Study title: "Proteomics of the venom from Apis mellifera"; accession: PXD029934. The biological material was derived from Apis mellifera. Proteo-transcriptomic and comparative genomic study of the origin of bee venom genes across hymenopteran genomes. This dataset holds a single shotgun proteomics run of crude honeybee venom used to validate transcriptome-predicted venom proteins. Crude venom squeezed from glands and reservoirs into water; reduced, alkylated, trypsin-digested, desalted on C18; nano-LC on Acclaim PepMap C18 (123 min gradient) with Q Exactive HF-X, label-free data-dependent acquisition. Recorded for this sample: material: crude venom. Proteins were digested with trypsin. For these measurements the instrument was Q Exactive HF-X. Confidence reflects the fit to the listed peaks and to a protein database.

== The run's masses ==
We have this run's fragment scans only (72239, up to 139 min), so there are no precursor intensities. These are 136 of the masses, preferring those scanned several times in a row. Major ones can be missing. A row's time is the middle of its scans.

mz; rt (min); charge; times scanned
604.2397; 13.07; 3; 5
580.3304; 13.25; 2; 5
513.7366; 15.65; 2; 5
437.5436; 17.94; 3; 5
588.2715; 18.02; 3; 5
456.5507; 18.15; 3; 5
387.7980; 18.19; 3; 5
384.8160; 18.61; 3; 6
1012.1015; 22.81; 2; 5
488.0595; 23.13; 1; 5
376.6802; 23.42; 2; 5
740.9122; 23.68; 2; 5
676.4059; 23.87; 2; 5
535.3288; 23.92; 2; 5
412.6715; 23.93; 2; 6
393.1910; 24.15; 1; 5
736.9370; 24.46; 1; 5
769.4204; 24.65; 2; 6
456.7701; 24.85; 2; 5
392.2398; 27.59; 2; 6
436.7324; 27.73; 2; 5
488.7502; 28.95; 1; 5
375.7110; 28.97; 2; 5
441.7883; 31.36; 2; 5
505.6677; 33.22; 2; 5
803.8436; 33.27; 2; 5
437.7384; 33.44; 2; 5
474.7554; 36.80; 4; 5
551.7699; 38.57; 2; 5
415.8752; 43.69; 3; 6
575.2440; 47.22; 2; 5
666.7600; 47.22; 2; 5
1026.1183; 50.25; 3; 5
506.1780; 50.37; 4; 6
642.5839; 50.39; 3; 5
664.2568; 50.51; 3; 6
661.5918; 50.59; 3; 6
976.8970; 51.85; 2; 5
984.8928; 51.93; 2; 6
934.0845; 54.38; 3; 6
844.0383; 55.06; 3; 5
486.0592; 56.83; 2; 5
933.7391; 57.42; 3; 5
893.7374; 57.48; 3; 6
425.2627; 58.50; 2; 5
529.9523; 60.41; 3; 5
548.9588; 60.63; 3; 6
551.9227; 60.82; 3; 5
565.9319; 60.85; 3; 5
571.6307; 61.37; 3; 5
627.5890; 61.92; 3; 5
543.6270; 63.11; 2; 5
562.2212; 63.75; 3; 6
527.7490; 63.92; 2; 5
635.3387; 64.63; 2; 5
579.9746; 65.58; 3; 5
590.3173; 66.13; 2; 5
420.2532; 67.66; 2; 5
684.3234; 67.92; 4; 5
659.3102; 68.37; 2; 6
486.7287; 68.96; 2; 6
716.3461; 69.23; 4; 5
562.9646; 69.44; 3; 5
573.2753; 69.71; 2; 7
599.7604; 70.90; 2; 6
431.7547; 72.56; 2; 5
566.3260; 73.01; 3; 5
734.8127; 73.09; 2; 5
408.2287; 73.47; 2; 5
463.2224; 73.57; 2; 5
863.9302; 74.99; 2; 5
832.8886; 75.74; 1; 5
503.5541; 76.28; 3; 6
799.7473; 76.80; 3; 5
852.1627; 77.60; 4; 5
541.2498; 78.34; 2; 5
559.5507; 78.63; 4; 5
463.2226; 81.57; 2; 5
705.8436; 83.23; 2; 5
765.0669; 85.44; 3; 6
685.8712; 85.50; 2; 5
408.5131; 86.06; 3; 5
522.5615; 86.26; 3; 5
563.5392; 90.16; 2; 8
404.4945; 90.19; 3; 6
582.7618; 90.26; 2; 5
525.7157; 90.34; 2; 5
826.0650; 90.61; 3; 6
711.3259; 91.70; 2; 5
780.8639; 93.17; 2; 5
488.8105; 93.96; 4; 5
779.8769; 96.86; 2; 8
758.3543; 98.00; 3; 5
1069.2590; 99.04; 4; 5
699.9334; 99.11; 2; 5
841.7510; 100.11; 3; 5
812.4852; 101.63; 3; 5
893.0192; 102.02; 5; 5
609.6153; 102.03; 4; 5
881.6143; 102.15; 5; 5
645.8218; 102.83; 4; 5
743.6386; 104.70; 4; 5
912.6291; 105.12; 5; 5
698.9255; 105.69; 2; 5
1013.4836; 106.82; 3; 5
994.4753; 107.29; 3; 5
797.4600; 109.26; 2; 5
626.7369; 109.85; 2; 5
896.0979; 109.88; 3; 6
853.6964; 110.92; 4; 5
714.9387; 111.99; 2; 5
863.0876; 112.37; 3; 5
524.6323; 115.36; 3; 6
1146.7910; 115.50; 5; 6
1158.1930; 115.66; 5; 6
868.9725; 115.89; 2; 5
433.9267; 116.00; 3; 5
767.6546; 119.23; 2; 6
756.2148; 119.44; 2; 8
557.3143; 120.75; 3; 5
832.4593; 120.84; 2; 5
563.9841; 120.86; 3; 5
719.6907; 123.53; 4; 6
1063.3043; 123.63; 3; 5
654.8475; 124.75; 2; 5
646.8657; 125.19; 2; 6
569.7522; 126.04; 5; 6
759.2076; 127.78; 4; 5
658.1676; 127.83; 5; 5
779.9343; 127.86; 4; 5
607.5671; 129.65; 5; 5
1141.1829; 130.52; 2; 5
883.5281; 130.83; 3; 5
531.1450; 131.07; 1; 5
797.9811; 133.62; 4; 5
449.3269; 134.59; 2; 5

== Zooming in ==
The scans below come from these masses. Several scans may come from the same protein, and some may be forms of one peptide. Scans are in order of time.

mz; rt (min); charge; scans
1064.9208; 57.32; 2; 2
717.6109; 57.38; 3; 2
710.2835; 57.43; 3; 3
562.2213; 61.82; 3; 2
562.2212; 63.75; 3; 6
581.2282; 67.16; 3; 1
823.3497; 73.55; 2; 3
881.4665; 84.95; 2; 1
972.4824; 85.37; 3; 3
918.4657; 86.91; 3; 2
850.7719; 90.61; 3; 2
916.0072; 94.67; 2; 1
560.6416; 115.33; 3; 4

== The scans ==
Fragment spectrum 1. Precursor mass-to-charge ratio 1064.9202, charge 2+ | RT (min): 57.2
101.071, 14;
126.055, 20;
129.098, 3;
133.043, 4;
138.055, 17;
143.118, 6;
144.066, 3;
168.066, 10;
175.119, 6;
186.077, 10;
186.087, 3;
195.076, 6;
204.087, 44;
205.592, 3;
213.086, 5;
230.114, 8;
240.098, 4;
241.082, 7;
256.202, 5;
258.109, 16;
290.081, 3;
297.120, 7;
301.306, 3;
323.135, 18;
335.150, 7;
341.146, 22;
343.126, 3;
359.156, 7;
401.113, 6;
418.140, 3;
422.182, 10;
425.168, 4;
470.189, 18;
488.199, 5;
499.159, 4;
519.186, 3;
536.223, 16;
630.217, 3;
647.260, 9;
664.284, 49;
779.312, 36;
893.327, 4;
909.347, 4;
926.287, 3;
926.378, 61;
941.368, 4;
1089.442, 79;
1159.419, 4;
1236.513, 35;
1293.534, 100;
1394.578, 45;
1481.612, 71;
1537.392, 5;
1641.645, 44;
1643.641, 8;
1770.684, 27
Matches: {"ETQEC(cam)STGFYFDQNSC(cam)R": "95%"}
From: Uncharacterized protein LOC408666 (408666, A0A7M7M3X6)
Peak identities: 175.119 = y1, 335.150 = y2, 422.182 = y3, 536.223 = y4, 664.284 = y5, 779.312 = y6, 926.378 = y7, 1089.442 = y8, 1236.513 = y9, 1293.534 = y10, 1394.578 = y11, 1481.612 = y12, 1641.645 = y13, 1770.684 = y14, 359.156 = b3, 488.199 = b4, 893.327 = b8, 909.347 = y7-NH3, 941.368 = y15-NH3++, 213.086 = b2-H2O, 341.146 = b3-H2O, 470.189 = b4-H2O, 630.217 = b5-H2O, 230.114 = TQ internal, 240.098 = QE-H2O internal, 258.109 = QE internal, 290.081 = EC(cam) internal, 418.140 = QEC(cam) internal, 519.186 = TQEC(cam) internal, 101.071 = imm. Q, 133.043 = imm. C(cam)

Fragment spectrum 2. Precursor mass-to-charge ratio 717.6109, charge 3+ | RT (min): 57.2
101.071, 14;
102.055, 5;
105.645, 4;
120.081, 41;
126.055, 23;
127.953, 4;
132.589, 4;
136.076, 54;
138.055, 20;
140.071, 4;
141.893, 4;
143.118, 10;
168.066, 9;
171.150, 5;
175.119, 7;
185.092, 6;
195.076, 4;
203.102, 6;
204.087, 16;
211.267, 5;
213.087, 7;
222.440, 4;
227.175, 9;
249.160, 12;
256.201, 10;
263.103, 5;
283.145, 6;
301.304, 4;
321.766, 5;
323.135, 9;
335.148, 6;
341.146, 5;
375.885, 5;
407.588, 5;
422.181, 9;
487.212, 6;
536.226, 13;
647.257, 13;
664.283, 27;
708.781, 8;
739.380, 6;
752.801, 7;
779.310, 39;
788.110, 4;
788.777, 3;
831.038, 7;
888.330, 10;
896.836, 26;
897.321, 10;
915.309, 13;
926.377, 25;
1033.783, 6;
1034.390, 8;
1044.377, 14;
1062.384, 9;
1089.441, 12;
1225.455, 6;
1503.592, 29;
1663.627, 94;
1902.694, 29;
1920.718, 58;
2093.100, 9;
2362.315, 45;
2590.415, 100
Matches: unidentified

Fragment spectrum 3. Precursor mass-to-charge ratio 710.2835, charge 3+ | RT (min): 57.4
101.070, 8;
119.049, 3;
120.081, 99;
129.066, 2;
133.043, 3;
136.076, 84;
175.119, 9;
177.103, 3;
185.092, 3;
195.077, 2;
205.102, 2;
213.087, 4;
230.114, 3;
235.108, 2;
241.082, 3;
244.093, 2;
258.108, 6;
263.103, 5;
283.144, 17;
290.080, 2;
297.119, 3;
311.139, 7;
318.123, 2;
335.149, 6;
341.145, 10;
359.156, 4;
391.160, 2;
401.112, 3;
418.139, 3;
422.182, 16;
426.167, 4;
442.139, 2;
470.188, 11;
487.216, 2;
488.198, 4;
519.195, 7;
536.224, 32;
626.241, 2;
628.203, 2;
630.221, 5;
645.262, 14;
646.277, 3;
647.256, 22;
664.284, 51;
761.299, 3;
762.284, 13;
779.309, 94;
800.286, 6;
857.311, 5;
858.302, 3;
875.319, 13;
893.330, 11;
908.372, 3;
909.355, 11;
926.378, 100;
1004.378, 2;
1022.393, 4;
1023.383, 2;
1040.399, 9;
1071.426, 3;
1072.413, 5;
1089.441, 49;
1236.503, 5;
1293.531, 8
Same neutral mass as scan 1, in a different charge state and at about the same time. Recurring here: that scan's y3, y4, y5, y6, y7, y8, y9 and y10.
Matches: {"ETQEC(cam)STGFYFDQNSC(cam)R": "99%"}
From: Uncharacterized protein LOC408666 (408666, A0A7M7M3X6)
Peak identities: 175.119 = y1, 335.149 = y2, 422.182 = y3, 536.224 = y4, 664.284 = y5, 779.309 = y6, 926.378 = y7, 1089.441 = y8, 1236.503 = y9, 1293.531 = y10, 359.156 = b3, 488.198 = b4, 893.330 = b8, 1040.399 = b9, 318.123 = y2-NH3, 519.195 = y4-NH3, 646.277 = y5-H2O, 647.256 = y5-NH3, 761.299 = y6-H2O, 762.284 = y6-NH3, 908.372 = y7-H2O, 909.355 = y7-NH3, 1071.426 = y8-H2O, 1072.413 = y8-NH3, 213.087 = b2-H2O, 341.145 = b3-H2O, 470.188 = b4-H2O, 630.221 = b5-H2O, 875.319 = b8-H2O, 1022.393 = b9-H2O, 230.114 = TQ internal, 235.108 = FD-CO internal, 244.093 = DQ internal, 258.108 = QE internal, 263.103 = FD internal, 283.144 = FY-CO internal, 290.080 = EC(cam) internal, 311.139 = FY internal, 391.160 = FDQ internal, 418.139 = QEC(cam) internal, 426.167 = YFD internal, 101.070 = imm. Q, 120.081 = imm. F, 133.043 = imm. C(cam), 136.076 = imm. Y

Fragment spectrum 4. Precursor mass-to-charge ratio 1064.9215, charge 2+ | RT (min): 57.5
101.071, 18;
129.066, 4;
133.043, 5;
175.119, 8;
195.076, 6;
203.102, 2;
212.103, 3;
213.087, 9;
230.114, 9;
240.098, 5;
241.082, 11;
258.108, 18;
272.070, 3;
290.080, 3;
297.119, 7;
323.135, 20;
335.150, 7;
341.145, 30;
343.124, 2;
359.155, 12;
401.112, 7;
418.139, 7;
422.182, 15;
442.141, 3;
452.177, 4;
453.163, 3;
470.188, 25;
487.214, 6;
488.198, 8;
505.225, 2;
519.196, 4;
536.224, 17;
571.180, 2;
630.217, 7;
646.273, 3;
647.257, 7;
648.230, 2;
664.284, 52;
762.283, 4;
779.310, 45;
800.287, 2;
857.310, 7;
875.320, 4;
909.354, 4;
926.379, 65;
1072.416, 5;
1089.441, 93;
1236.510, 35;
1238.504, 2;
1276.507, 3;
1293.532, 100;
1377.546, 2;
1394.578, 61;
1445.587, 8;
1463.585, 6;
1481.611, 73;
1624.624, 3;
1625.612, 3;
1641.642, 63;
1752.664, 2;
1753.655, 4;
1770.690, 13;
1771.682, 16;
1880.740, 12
Same neutral mass as scan 3, in a different charge state and at about the same time. The peaks in common include that scan's y3, y4, y5, y6, y7, y8, y9 and y10.
Matches: {"ETQEC(cam)STGFYFDQNSC(cam)R": "98%"}
From: Uncharacterized protein LOC408666 (408666, A0A7M7M3X6)
Peak identities: 175.119 = y1, 335.150 = y2, 422.182 = y3, 536.224 = y4, 664.284 = y5, 779.310 = y6, 926.379 = y7, 1089.441 = y8, 1236.510 = y9, 1293.532 = y10, 1394.578 = y11, 1481.611 = y12, 1641.642 = y13, 1770.690 = y14, 359.155 = b3, 488.198 = b4, 648.230 = b5, 519.196 = y4-NH3, 646.273 = y5-H2O, 762.283 = y6-NH3, 909.354 = y7-NH3, 1072.416 = y8-NH3, 1276.507 = y10-NH3, 1377.546 = y11-NH3, 1624.624 = y13-NH3, 1752.664 = y14-H2O, 1753.655 = y14-NH3, 1880.740 = y15-H2O, 213.087 = b2-H2O, 341.145 = b3-H2O, 470.188 = b4-H2O, 630.217 = b5-H2O, 875.320 = b8-H2O, 203.102 = a2, 212.103 = TQ-H2O internal, 230.114 = TQ internal, 240.098 = QE-H2O internal, 258.108 = QE internal, 272.070 = EC(cam)-H2O internal, 290.080 = EC(cam) internal, 418.139 = QEC(cam) internal, 101.071 = imm. Q, 133.043 = imm. C(cam), 1771.682 = y14 isotope

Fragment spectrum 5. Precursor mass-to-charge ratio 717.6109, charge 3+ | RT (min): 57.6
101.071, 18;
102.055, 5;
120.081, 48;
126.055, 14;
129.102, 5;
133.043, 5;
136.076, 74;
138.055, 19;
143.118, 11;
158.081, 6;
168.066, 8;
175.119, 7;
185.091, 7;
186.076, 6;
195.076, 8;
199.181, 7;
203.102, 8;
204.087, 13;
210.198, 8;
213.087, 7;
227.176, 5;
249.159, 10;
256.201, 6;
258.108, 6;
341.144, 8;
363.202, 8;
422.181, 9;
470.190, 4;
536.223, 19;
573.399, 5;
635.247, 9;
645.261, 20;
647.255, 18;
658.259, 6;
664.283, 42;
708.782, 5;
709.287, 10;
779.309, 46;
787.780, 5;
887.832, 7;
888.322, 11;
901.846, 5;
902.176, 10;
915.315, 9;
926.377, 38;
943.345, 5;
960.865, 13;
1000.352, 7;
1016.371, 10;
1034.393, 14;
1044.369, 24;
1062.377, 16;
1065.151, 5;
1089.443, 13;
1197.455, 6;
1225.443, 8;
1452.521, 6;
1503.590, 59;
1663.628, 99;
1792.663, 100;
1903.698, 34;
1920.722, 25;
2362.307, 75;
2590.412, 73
Matches: no confident match

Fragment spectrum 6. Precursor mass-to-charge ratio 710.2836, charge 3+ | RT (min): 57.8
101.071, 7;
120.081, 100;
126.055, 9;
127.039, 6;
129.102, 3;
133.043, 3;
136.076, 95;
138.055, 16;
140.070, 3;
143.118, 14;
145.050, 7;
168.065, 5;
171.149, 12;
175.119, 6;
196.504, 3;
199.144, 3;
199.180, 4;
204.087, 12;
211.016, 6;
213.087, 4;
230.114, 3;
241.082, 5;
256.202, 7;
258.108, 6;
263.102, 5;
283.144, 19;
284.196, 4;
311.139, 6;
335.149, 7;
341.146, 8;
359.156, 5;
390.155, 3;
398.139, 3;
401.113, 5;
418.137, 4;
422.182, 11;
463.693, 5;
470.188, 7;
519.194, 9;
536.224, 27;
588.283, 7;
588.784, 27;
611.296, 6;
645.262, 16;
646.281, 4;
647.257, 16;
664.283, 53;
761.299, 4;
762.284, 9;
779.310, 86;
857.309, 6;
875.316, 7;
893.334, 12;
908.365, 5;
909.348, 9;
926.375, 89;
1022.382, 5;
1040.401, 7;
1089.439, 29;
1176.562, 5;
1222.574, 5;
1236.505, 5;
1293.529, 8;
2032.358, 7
The same precursor as scan 3 and at about the same time. Recurring here: scan 3's y3, y4, y5, y6, y7, y8, y9 and y10.
Matches: {"ETQEC(cam)STGFYFDQNSC(cam)R": "99%"}
From: Uncharacterized protein LOC408666 (408666, A0A7M7M3X6)
Peak identities: 175.119 = y1, 335.149 = y2, 422.182 = y3, 536.224 = y4, 664.283 = y5, 779.310 = y6, 390.155 = y6++, 926.375 = y7, 463.693 = y7++, 1089.439 = y8, 1236.505 = y9, 1293.529 = y10, 359.156 = b3, 893.334 = b8, 1040.401 = b9, 519.194 = y4-NH3, 761.299 = y6-H2O, 762.284 = y6-NH3, 908.365 = y7-H2O, 909.348 = y7-NH3, 213.087 = b2-H2O, 341.146 = b3-H2O, 470.188 = b4-H2O, 875.316 = b8-H2O, 1022.382 = b9-H2O, 230.114 = TQ internal, 258.108 = QE internal, 263.102 = FD internal, 283.144 = FY-CO internal, 311.139 = FY internal, 418.137 = QEC(cam) internal, 101.071 = imm. Q, 120.081 = imm. F, 133.043 = imm. C(cam), 136.076 = imm. Y

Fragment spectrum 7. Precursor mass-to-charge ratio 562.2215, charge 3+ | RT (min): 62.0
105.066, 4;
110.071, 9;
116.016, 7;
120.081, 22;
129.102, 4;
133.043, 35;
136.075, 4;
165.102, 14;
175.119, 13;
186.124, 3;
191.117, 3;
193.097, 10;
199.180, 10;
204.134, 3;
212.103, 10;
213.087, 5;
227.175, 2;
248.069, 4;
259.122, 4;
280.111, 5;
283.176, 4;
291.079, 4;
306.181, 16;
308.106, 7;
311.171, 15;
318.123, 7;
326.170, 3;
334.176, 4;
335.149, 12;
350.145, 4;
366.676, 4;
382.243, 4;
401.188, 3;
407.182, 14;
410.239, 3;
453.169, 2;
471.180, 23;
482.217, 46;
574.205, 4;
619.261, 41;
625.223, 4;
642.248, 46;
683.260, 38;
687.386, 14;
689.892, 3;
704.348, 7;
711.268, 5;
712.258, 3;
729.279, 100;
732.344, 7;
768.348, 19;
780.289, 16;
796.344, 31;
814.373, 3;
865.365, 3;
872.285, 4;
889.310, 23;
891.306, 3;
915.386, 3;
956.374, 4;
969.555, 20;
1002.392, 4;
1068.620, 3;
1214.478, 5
Matches: {"M(ox)WHPDLC(cam)SC(cam)FC(cam)R": "90%", "MW(ox)HPDLC(cam)SC(cam)FC(cam)R": "5%"}
These differ only in where the modification sits.
From: Uncharacterized protein LOC408666 (408666, A0A7M7M3X6)
Peak identities for the first candidate: 175.119 = y1, 335.149 = y2, 482.217 = y3, 642.248 = y4, 729.279 = y5, 889.310 = y6, 1002.392 = y7, 1214.478 = y9, 471.180 = b3, 683.260 = b5, 796.344 = b6, 956.374 = b7, 318.123 = y2-NH3, 625.223 = y4-NH3, 711.268 = y5-H2O, 712.258 = y5-NH3, 872.285 = y6-NH3, 407.182 = b3-CH4SO, 453.169 = b3-H2O, 619.261 = b5-CH4SO, 732.344 = b6-CH4SO, 768.348 = a6, 213.087 = PD internal, 248.069 = C(cam)S internal, 280.111 = C(cam)F-CO internal, 308.106 = C(cam)F internal, 326.170 = PDL internal, 350.145 = HPD internal, 110.071 = imm. H, 120.081 = imm. F, 133.043 = imm. C(cam)

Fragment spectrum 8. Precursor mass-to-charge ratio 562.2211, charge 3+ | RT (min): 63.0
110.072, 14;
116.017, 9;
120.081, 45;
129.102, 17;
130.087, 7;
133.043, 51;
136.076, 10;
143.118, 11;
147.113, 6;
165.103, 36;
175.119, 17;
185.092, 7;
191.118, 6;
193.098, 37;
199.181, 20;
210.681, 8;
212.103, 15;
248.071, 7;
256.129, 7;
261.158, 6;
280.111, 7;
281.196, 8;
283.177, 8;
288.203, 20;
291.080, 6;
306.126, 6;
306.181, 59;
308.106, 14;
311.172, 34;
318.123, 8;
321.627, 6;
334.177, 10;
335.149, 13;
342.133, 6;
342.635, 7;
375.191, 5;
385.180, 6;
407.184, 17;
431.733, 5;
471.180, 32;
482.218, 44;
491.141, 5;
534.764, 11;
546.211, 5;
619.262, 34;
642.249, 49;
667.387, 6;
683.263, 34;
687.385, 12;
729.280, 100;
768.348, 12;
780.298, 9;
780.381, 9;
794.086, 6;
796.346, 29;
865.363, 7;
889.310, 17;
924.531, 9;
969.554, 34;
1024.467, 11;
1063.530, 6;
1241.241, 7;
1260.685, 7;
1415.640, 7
The same precursor as scan 7. The peaks in common include that scan's b5, b6, y1, y2, y3, y4, y5 and y6.
Matches: {"M(ox)WHPDLC(cam)SC(cam)FC(cam)R": "95%"}
From: Uncharacterized protein LOC408666 (408666, A0A7M7M3X6)
Peak identities: 175.119 = y1, 335.149 = y2, 482.218 = y3, 642.249 = y4, 321.627 = y4++, 729.280 = y5, 889.310 = y6, 471.180 = b3, 683.263 = b5, 342.133 = b5++, 796.346 = b6, 318.123 = y2-NH3, 407.184 = b3-CH4SO, 619.262 = b5-CH4SO, 306.126 = a2, 768.348 = a6, 110.072 = imm. H, 120.081 = imm. F, 133.043 = imm. C(cam)

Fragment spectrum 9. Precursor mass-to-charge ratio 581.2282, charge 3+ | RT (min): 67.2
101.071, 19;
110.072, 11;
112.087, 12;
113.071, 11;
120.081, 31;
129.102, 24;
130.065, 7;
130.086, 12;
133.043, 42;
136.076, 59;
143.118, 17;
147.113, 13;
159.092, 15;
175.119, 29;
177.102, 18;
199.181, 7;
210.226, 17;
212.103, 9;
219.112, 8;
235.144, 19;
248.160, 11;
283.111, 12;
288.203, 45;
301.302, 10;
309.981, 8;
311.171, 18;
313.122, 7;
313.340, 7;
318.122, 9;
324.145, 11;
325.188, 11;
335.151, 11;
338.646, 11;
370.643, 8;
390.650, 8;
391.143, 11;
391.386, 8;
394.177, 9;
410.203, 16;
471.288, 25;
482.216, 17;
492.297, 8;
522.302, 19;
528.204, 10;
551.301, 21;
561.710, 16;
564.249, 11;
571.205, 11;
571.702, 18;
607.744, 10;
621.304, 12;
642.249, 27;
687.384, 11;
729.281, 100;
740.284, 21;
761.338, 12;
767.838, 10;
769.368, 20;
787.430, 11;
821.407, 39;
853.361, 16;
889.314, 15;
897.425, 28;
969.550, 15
Matches: {"(cam)-MW(ox)HPDLC(cam)SC(cam)FC(cam)R": "30%", "(cam)-M(ox)WHPDLC(cam)SC(cam)FC(cam)R": "30%", "M(ox)WH(cam)PDLC(cam)SC(cam)FC(cam)R": "10%"}
These differ only in where the modification sits.
From: Uncharacterized protein LOC408666 (408666, A0A7M7M3X6), if the peptide is right
Peak identities for the first candidate: 175.119 = y1, 335.151 = y2, 482.216 = y3, 642.249 = y4, 729.281 = y5, 889.314 = y6, 607.744 = y9++, 391.143 = b2, 528.204 = b3, 740.284 = b5, 370.643 = b5++, 853.361 = b6, 318.122 = y2-NH3, 110.072 = imm. H, 112.087 = imm. R-NH3, 120.081 = imm. F, 133.043 = imm. C(cam), 159.092 = imm. W

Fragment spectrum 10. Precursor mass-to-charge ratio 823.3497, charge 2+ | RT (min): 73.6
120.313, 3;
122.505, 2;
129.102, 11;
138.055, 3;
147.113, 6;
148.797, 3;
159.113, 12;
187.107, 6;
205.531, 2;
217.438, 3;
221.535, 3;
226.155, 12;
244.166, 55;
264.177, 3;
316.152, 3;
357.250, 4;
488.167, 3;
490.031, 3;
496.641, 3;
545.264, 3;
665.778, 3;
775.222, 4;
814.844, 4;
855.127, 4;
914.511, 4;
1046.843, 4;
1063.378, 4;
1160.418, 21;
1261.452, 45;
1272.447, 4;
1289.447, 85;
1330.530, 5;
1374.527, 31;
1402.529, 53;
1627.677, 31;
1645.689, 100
Matches: unassigned

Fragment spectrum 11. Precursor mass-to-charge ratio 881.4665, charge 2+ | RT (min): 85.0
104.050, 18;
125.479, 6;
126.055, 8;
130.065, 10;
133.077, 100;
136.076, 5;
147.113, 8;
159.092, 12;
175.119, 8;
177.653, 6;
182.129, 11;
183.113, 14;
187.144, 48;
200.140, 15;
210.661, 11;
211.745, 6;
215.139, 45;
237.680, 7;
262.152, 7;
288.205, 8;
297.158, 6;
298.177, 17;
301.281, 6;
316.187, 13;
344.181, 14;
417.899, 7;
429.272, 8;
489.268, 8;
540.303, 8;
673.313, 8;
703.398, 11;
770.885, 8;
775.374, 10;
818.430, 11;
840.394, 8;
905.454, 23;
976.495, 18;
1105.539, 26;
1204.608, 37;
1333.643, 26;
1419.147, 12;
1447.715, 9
Matches: {"TITLEVEASDTIENVK": "90%"}
From: Polyubiquitin-A isoform X2 (LOC412353, A0A7M7IIY0)
Peak identities: 147.113 = y1, 489.268 = y4, 703.398 = y6, 818.430 = y7, 905.454 = y8, 976.495 = y9, 1105.539 = y10, 1204.608 = y11, 1333.643 = y12, 215.139 = b2, 316.187 = b3, 429.272 = b4, 298.177 = b3-H2O, 540.303 = b5-H2O, 187.144 = a2, 344.181 = TLE internal

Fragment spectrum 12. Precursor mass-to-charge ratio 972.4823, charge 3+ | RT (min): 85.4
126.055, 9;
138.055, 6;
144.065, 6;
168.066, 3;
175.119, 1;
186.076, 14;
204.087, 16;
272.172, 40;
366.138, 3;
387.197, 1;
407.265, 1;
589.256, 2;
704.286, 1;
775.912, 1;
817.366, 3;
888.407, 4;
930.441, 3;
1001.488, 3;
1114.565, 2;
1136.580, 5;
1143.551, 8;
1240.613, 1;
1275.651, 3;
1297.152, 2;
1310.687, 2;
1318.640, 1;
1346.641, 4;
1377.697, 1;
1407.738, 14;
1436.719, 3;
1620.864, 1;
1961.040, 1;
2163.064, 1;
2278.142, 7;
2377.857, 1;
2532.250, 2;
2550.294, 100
Matches: {"FGQTQRPDNVPPVIIALDSDDPR and O-linked sugar of composition HexNAc1Hex1 (+365.132 Da), position not fixed by the fragments": "90%"}
From: Uncharacterized protein LOC408666 (408666, A0A7M7M3X6)
Peak identities: 175.119 = y1, 272.172 = y2, 387.197 = y3, 589.256 = y5, 704.286 = y6, 817.366 = y7, 888.407 = y8, 1001.488 = y9, 1114.565 = y10, 1310.687 = y12, 1407.738 = y13, 1620.864 = y15, 930.441 = b8, 1143.551 = b10, 1240.613 = b11, 1436.719 = b13, 138.055 = HexNAc fragment, 144.065 = HexNAc fragment, 168.066 = HexNAc-2H2O, 186.076 = HexNAc-H2O, 204.087 = HexNAc, 366.138 = HexHexNAc, 1275.651 = Y0++, 2550.294 = Y0, 407.265 = PPVI internal

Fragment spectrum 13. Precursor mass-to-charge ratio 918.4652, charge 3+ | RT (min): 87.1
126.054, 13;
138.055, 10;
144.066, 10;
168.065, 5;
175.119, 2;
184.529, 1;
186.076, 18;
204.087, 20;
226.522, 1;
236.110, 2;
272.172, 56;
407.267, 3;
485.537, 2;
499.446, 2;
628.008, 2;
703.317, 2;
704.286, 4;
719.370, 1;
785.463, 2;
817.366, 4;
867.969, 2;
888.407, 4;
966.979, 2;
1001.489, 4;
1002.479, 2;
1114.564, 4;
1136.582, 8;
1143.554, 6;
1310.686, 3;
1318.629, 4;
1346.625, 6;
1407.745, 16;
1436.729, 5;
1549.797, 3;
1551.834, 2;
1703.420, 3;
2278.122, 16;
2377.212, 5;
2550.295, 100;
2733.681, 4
Matches: {"FGQTQRPDNVPPVIIALDSDDPR + O-linked sugar of composition HexNAc1 (+203.079 Da) (site open)": "90%"}
From: Uncharacterized protein LOC408666 (408666, A0A7M7M3X6)
Peak identities: 175.119 = y1, 272.172 = y2, 704.286 = y6, 817.366 = y7, 888.407 = y8, 1001.489 = y9, 1114.564 = y10, 1310.686 = y12, 1407.745 = y13, 1143.554 = b10, 1436.729 = b13, 1549.797 = b14, 138.055 = HexNAc fragment, 144.066 = HexNAc fragment, 168.065 = HexNAc-2H2O, 186.076 = HexNAc-H2O, 204.087 = HexNAc, 2550.295 = Y0, 407.267 = PPVI internal

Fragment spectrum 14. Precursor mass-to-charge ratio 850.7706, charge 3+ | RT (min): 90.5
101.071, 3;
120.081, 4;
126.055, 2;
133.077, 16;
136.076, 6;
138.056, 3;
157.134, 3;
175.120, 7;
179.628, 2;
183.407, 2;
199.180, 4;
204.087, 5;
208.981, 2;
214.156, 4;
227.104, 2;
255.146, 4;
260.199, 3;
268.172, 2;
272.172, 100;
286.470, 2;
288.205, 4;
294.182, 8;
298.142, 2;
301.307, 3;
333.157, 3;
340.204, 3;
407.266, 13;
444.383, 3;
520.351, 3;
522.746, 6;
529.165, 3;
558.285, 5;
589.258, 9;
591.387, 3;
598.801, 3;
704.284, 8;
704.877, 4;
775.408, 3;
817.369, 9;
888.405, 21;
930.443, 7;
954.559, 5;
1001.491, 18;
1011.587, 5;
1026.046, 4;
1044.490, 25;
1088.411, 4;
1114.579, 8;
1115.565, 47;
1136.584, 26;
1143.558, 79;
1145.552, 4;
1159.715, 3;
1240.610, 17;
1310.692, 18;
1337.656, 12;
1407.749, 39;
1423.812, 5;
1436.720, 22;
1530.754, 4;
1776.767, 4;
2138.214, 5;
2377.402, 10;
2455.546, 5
Matches: {"FGQTQRPDNVPPVIIALDSDDPR": "99%"}
From: Uncharacterized protein LOC408666 (408666, A0A7M7M3X6)
Peak identities: 175.120 = y1, 272.172 = y2, 589.258 = y5, 704.284 = y6, 817.369 = y7, 888.405 = y8, 1001.491 = y9, 1114.579 = y10, 1310.692 = y12, 1407.749 = y13, 333.157 = b3, 930.443 = b8, 1044.490 = b9, 522.746 = b9++, 1143.558 = b10, 1240.610 = b11, 1337.656 = b12, 1436.720 = b13, 775.408 = b14++, 255.146 = y2-NH3, 1115.565 = a10, 294.182 = VPP internal, 407.266 = PPVI internal, 520.351 = PPVII internal, 591.387 = PPVIIA internal, 101.071 = imm. Q, 120.081 = imm. F

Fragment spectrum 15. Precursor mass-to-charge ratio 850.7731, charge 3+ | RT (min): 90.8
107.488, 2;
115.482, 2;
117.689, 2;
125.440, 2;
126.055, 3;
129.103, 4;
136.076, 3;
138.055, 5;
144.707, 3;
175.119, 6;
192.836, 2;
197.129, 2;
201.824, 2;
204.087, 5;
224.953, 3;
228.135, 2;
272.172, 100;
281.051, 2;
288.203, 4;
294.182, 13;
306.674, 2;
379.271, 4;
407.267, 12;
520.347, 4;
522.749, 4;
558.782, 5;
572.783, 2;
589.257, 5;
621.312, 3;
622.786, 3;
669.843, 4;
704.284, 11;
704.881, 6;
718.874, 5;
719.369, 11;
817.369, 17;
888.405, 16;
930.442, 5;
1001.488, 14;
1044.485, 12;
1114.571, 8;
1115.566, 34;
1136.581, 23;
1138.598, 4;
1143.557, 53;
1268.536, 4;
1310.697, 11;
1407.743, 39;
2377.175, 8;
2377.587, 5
Same precursor as scan 14 and at about the same time. Shared peaks include scan 14's y5, y6, y7, y8, y9, y10, y12 and y13.
Matches: {"FGQTQRPDNVPPVIIALDSDDPR": "99%"}
From: Uncharacterized protein LOC408666 (408666, A0A7M7M3X6)
Peak identities: 175.119 = y1, 272.172 = y2, 589.257 = y5, 704.284 = y6, 817.369 = y7, 888.405 = y8, 1001.488 = y9, 1114.571 = y10, 1310.697 = y12, 1407.743 = y13, 930.442 = b8, 1044.485 = b9, 522.749 = b9++, 1143.557 = b10, 718.874 = b13++, 1115.566 = a10, 197.129 = VP internal, 294.182 = VPP internal, 407.267 = PPVI internal, 520.347 = PPVII internal

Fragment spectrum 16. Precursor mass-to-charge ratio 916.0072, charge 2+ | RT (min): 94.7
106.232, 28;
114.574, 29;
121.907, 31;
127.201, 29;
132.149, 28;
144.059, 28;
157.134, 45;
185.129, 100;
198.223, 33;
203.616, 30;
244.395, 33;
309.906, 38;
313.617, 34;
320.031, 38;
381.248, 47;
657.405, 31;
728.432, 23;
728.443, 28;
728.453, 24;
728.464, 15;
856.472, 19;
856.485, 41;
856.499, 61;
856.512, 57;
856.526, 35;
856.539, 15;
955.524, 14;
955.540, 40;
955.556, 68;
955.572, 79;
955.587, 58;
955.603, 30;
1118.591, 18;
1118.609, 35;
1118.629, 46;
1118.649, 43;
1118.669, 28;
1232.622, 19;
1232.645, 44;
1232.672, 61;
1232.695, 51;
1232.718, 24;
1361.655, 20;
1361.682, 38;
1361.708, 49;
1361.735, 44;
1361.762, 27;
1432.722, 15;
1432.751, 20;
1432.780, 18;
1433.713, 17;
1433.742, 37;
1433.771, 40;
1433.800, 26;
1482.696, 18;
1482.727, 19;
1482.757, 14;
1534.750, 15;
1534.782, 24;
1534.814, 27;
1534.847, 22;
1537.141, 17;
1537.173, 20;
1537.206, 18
Matches: {"ALLTAENYVQAQQILR": "99%"}
From: Uncharacterized protein LOC408592 isoform X1 (408592, A0A7M7LPD4)
Peak identities: 657.405 = y5, 728.443 = y6, 856.499 = y7, 955.572 = y8, 1118.629 = y9, 1232.672 = y10, 1361.708 = y11, 1432.751 = y12, 185.129 = b2, 381.248 = b4-H2O, 157.134 = a2

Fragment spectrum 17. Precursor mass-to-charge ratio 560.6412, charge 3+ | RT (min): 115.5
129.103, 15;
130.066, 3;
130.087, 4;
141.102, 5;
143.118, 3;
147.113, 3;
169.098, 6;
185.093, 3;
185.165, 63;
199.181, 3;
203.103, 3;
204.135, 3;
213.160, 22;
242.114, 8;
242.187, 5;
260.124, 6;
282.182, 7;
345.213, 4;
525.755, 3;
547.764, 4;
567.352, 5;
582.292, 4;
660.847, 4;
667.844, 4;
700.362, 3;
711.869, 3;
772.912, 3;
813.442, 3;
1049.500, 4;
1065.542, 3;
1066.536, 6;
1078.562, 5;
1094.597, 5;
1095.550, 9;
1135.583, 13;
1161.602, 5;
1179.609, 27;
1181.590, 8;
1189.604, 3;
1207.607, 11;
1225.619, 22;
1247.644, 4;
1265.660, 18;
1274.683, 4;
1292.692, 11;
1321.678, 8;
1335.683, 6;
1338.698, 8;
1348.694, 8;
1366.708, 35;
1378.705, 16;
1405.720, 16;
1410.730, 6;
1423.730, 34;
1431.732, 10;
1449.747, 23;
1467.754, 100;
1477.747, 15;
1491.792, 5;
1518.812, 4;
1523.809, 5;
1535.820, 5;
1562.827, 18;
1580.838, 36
Matches: {"ILSGTLTVDELKDM(ox)K via the M+1 peak": "35%"}
From: Dedicator of cytokinesis protein 1 isoform X1 (LOC725248, A0A7M7IWQ0), if the peptide is right
Peak identities: 147.113 = y1, 547.764 = y9++, 1207.607 = y10, 129.103 = y1-H2O, 130.087 = y1-NH3, 1189.604 = y10-H2O, 567.352 = b6-H2O, 199.181 = a2

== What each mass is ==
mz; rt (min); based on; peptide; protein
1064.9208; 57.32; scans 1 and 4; ETQEC(cam)STGFYFDQNSC(cam)R; Uncharacterized protein LOC408666 (A0A7M7M3X6)
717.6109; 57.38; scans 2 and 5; no label; -
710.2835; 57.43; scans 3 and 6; ETQEC(cam)STGFYFDQNSC(cam)R; Uncharacterized protein LOC408666 (A0A7M7M3X6)
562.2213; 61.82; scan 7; M(ox)WHPDLC(cam)SC(cam)FC(cam)R (site uncertain); Uncharacterized protein LOC408666 (A0A7M7M3X6)
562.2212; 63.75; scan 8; M(ox)WHPDLC(cam)SC(cam)FC(cam)R; Uncharacterized protein LOC408666 (A0A7M7M3X6)
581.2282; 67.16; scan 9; (cam)-MW(ox)HPDLC(cam)SC(cam)FC(cam)R (only a guess); Uncharacterized protein LOC408666 (A0A7M7M3X6), if the peptide is right
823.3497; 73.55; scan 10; no label; -
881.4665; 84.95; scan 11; TITLEVEASDTIENVK; Polyubiquitin-A isoform X2 (A0A7M7IIY0)
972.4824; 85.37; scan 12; FGQTQRPDNVPPVIIALDSDDPR with O-linked sugar of composition HexNAc1Hex1 (+365.132 Da) (unlocalised); Uncharacterized protein LOC408666 (A0A7M7M3X6)
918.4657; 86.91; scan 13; FGQTQRPDNVPPVIIALDSDDPR, carrying O-linked sugar of composition HexNAc1 (+203.079 Da) at an undetermined site; Uncharacterized protein LOC408666 (A0A7M7M3X6)
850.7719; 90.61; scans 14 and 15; FGQTQRPDNVPPVIIALDSDDPR; Uncharacterized protein LOC408666 (A0A7M7M3X6)
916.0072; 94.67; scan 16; ALLTAENYVQAQQILR; Uncharacterized protein LOC408592 isoform X1 (A0A7M7LPD4)
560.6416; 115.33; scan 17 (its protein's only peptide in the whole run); ILSGTLTVDELKDM(ox)K via the M+1 peak (only a guess); Dedicator of cytokinesis protein 1 isoform X1 (A0A7M7IWQ0), if the peptide is right (rests on one peptide)

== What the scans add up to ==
- Scans 1, 3, 4, 6, 7, 8, 12, 13, 14 and 15: 3 peptides of Uncharacterized protein LOC408666 (408666, A0A7M7M3X6). These scans cover residues 239-267 and 288-310 of its 318 residues. Scan 9 may belong here too.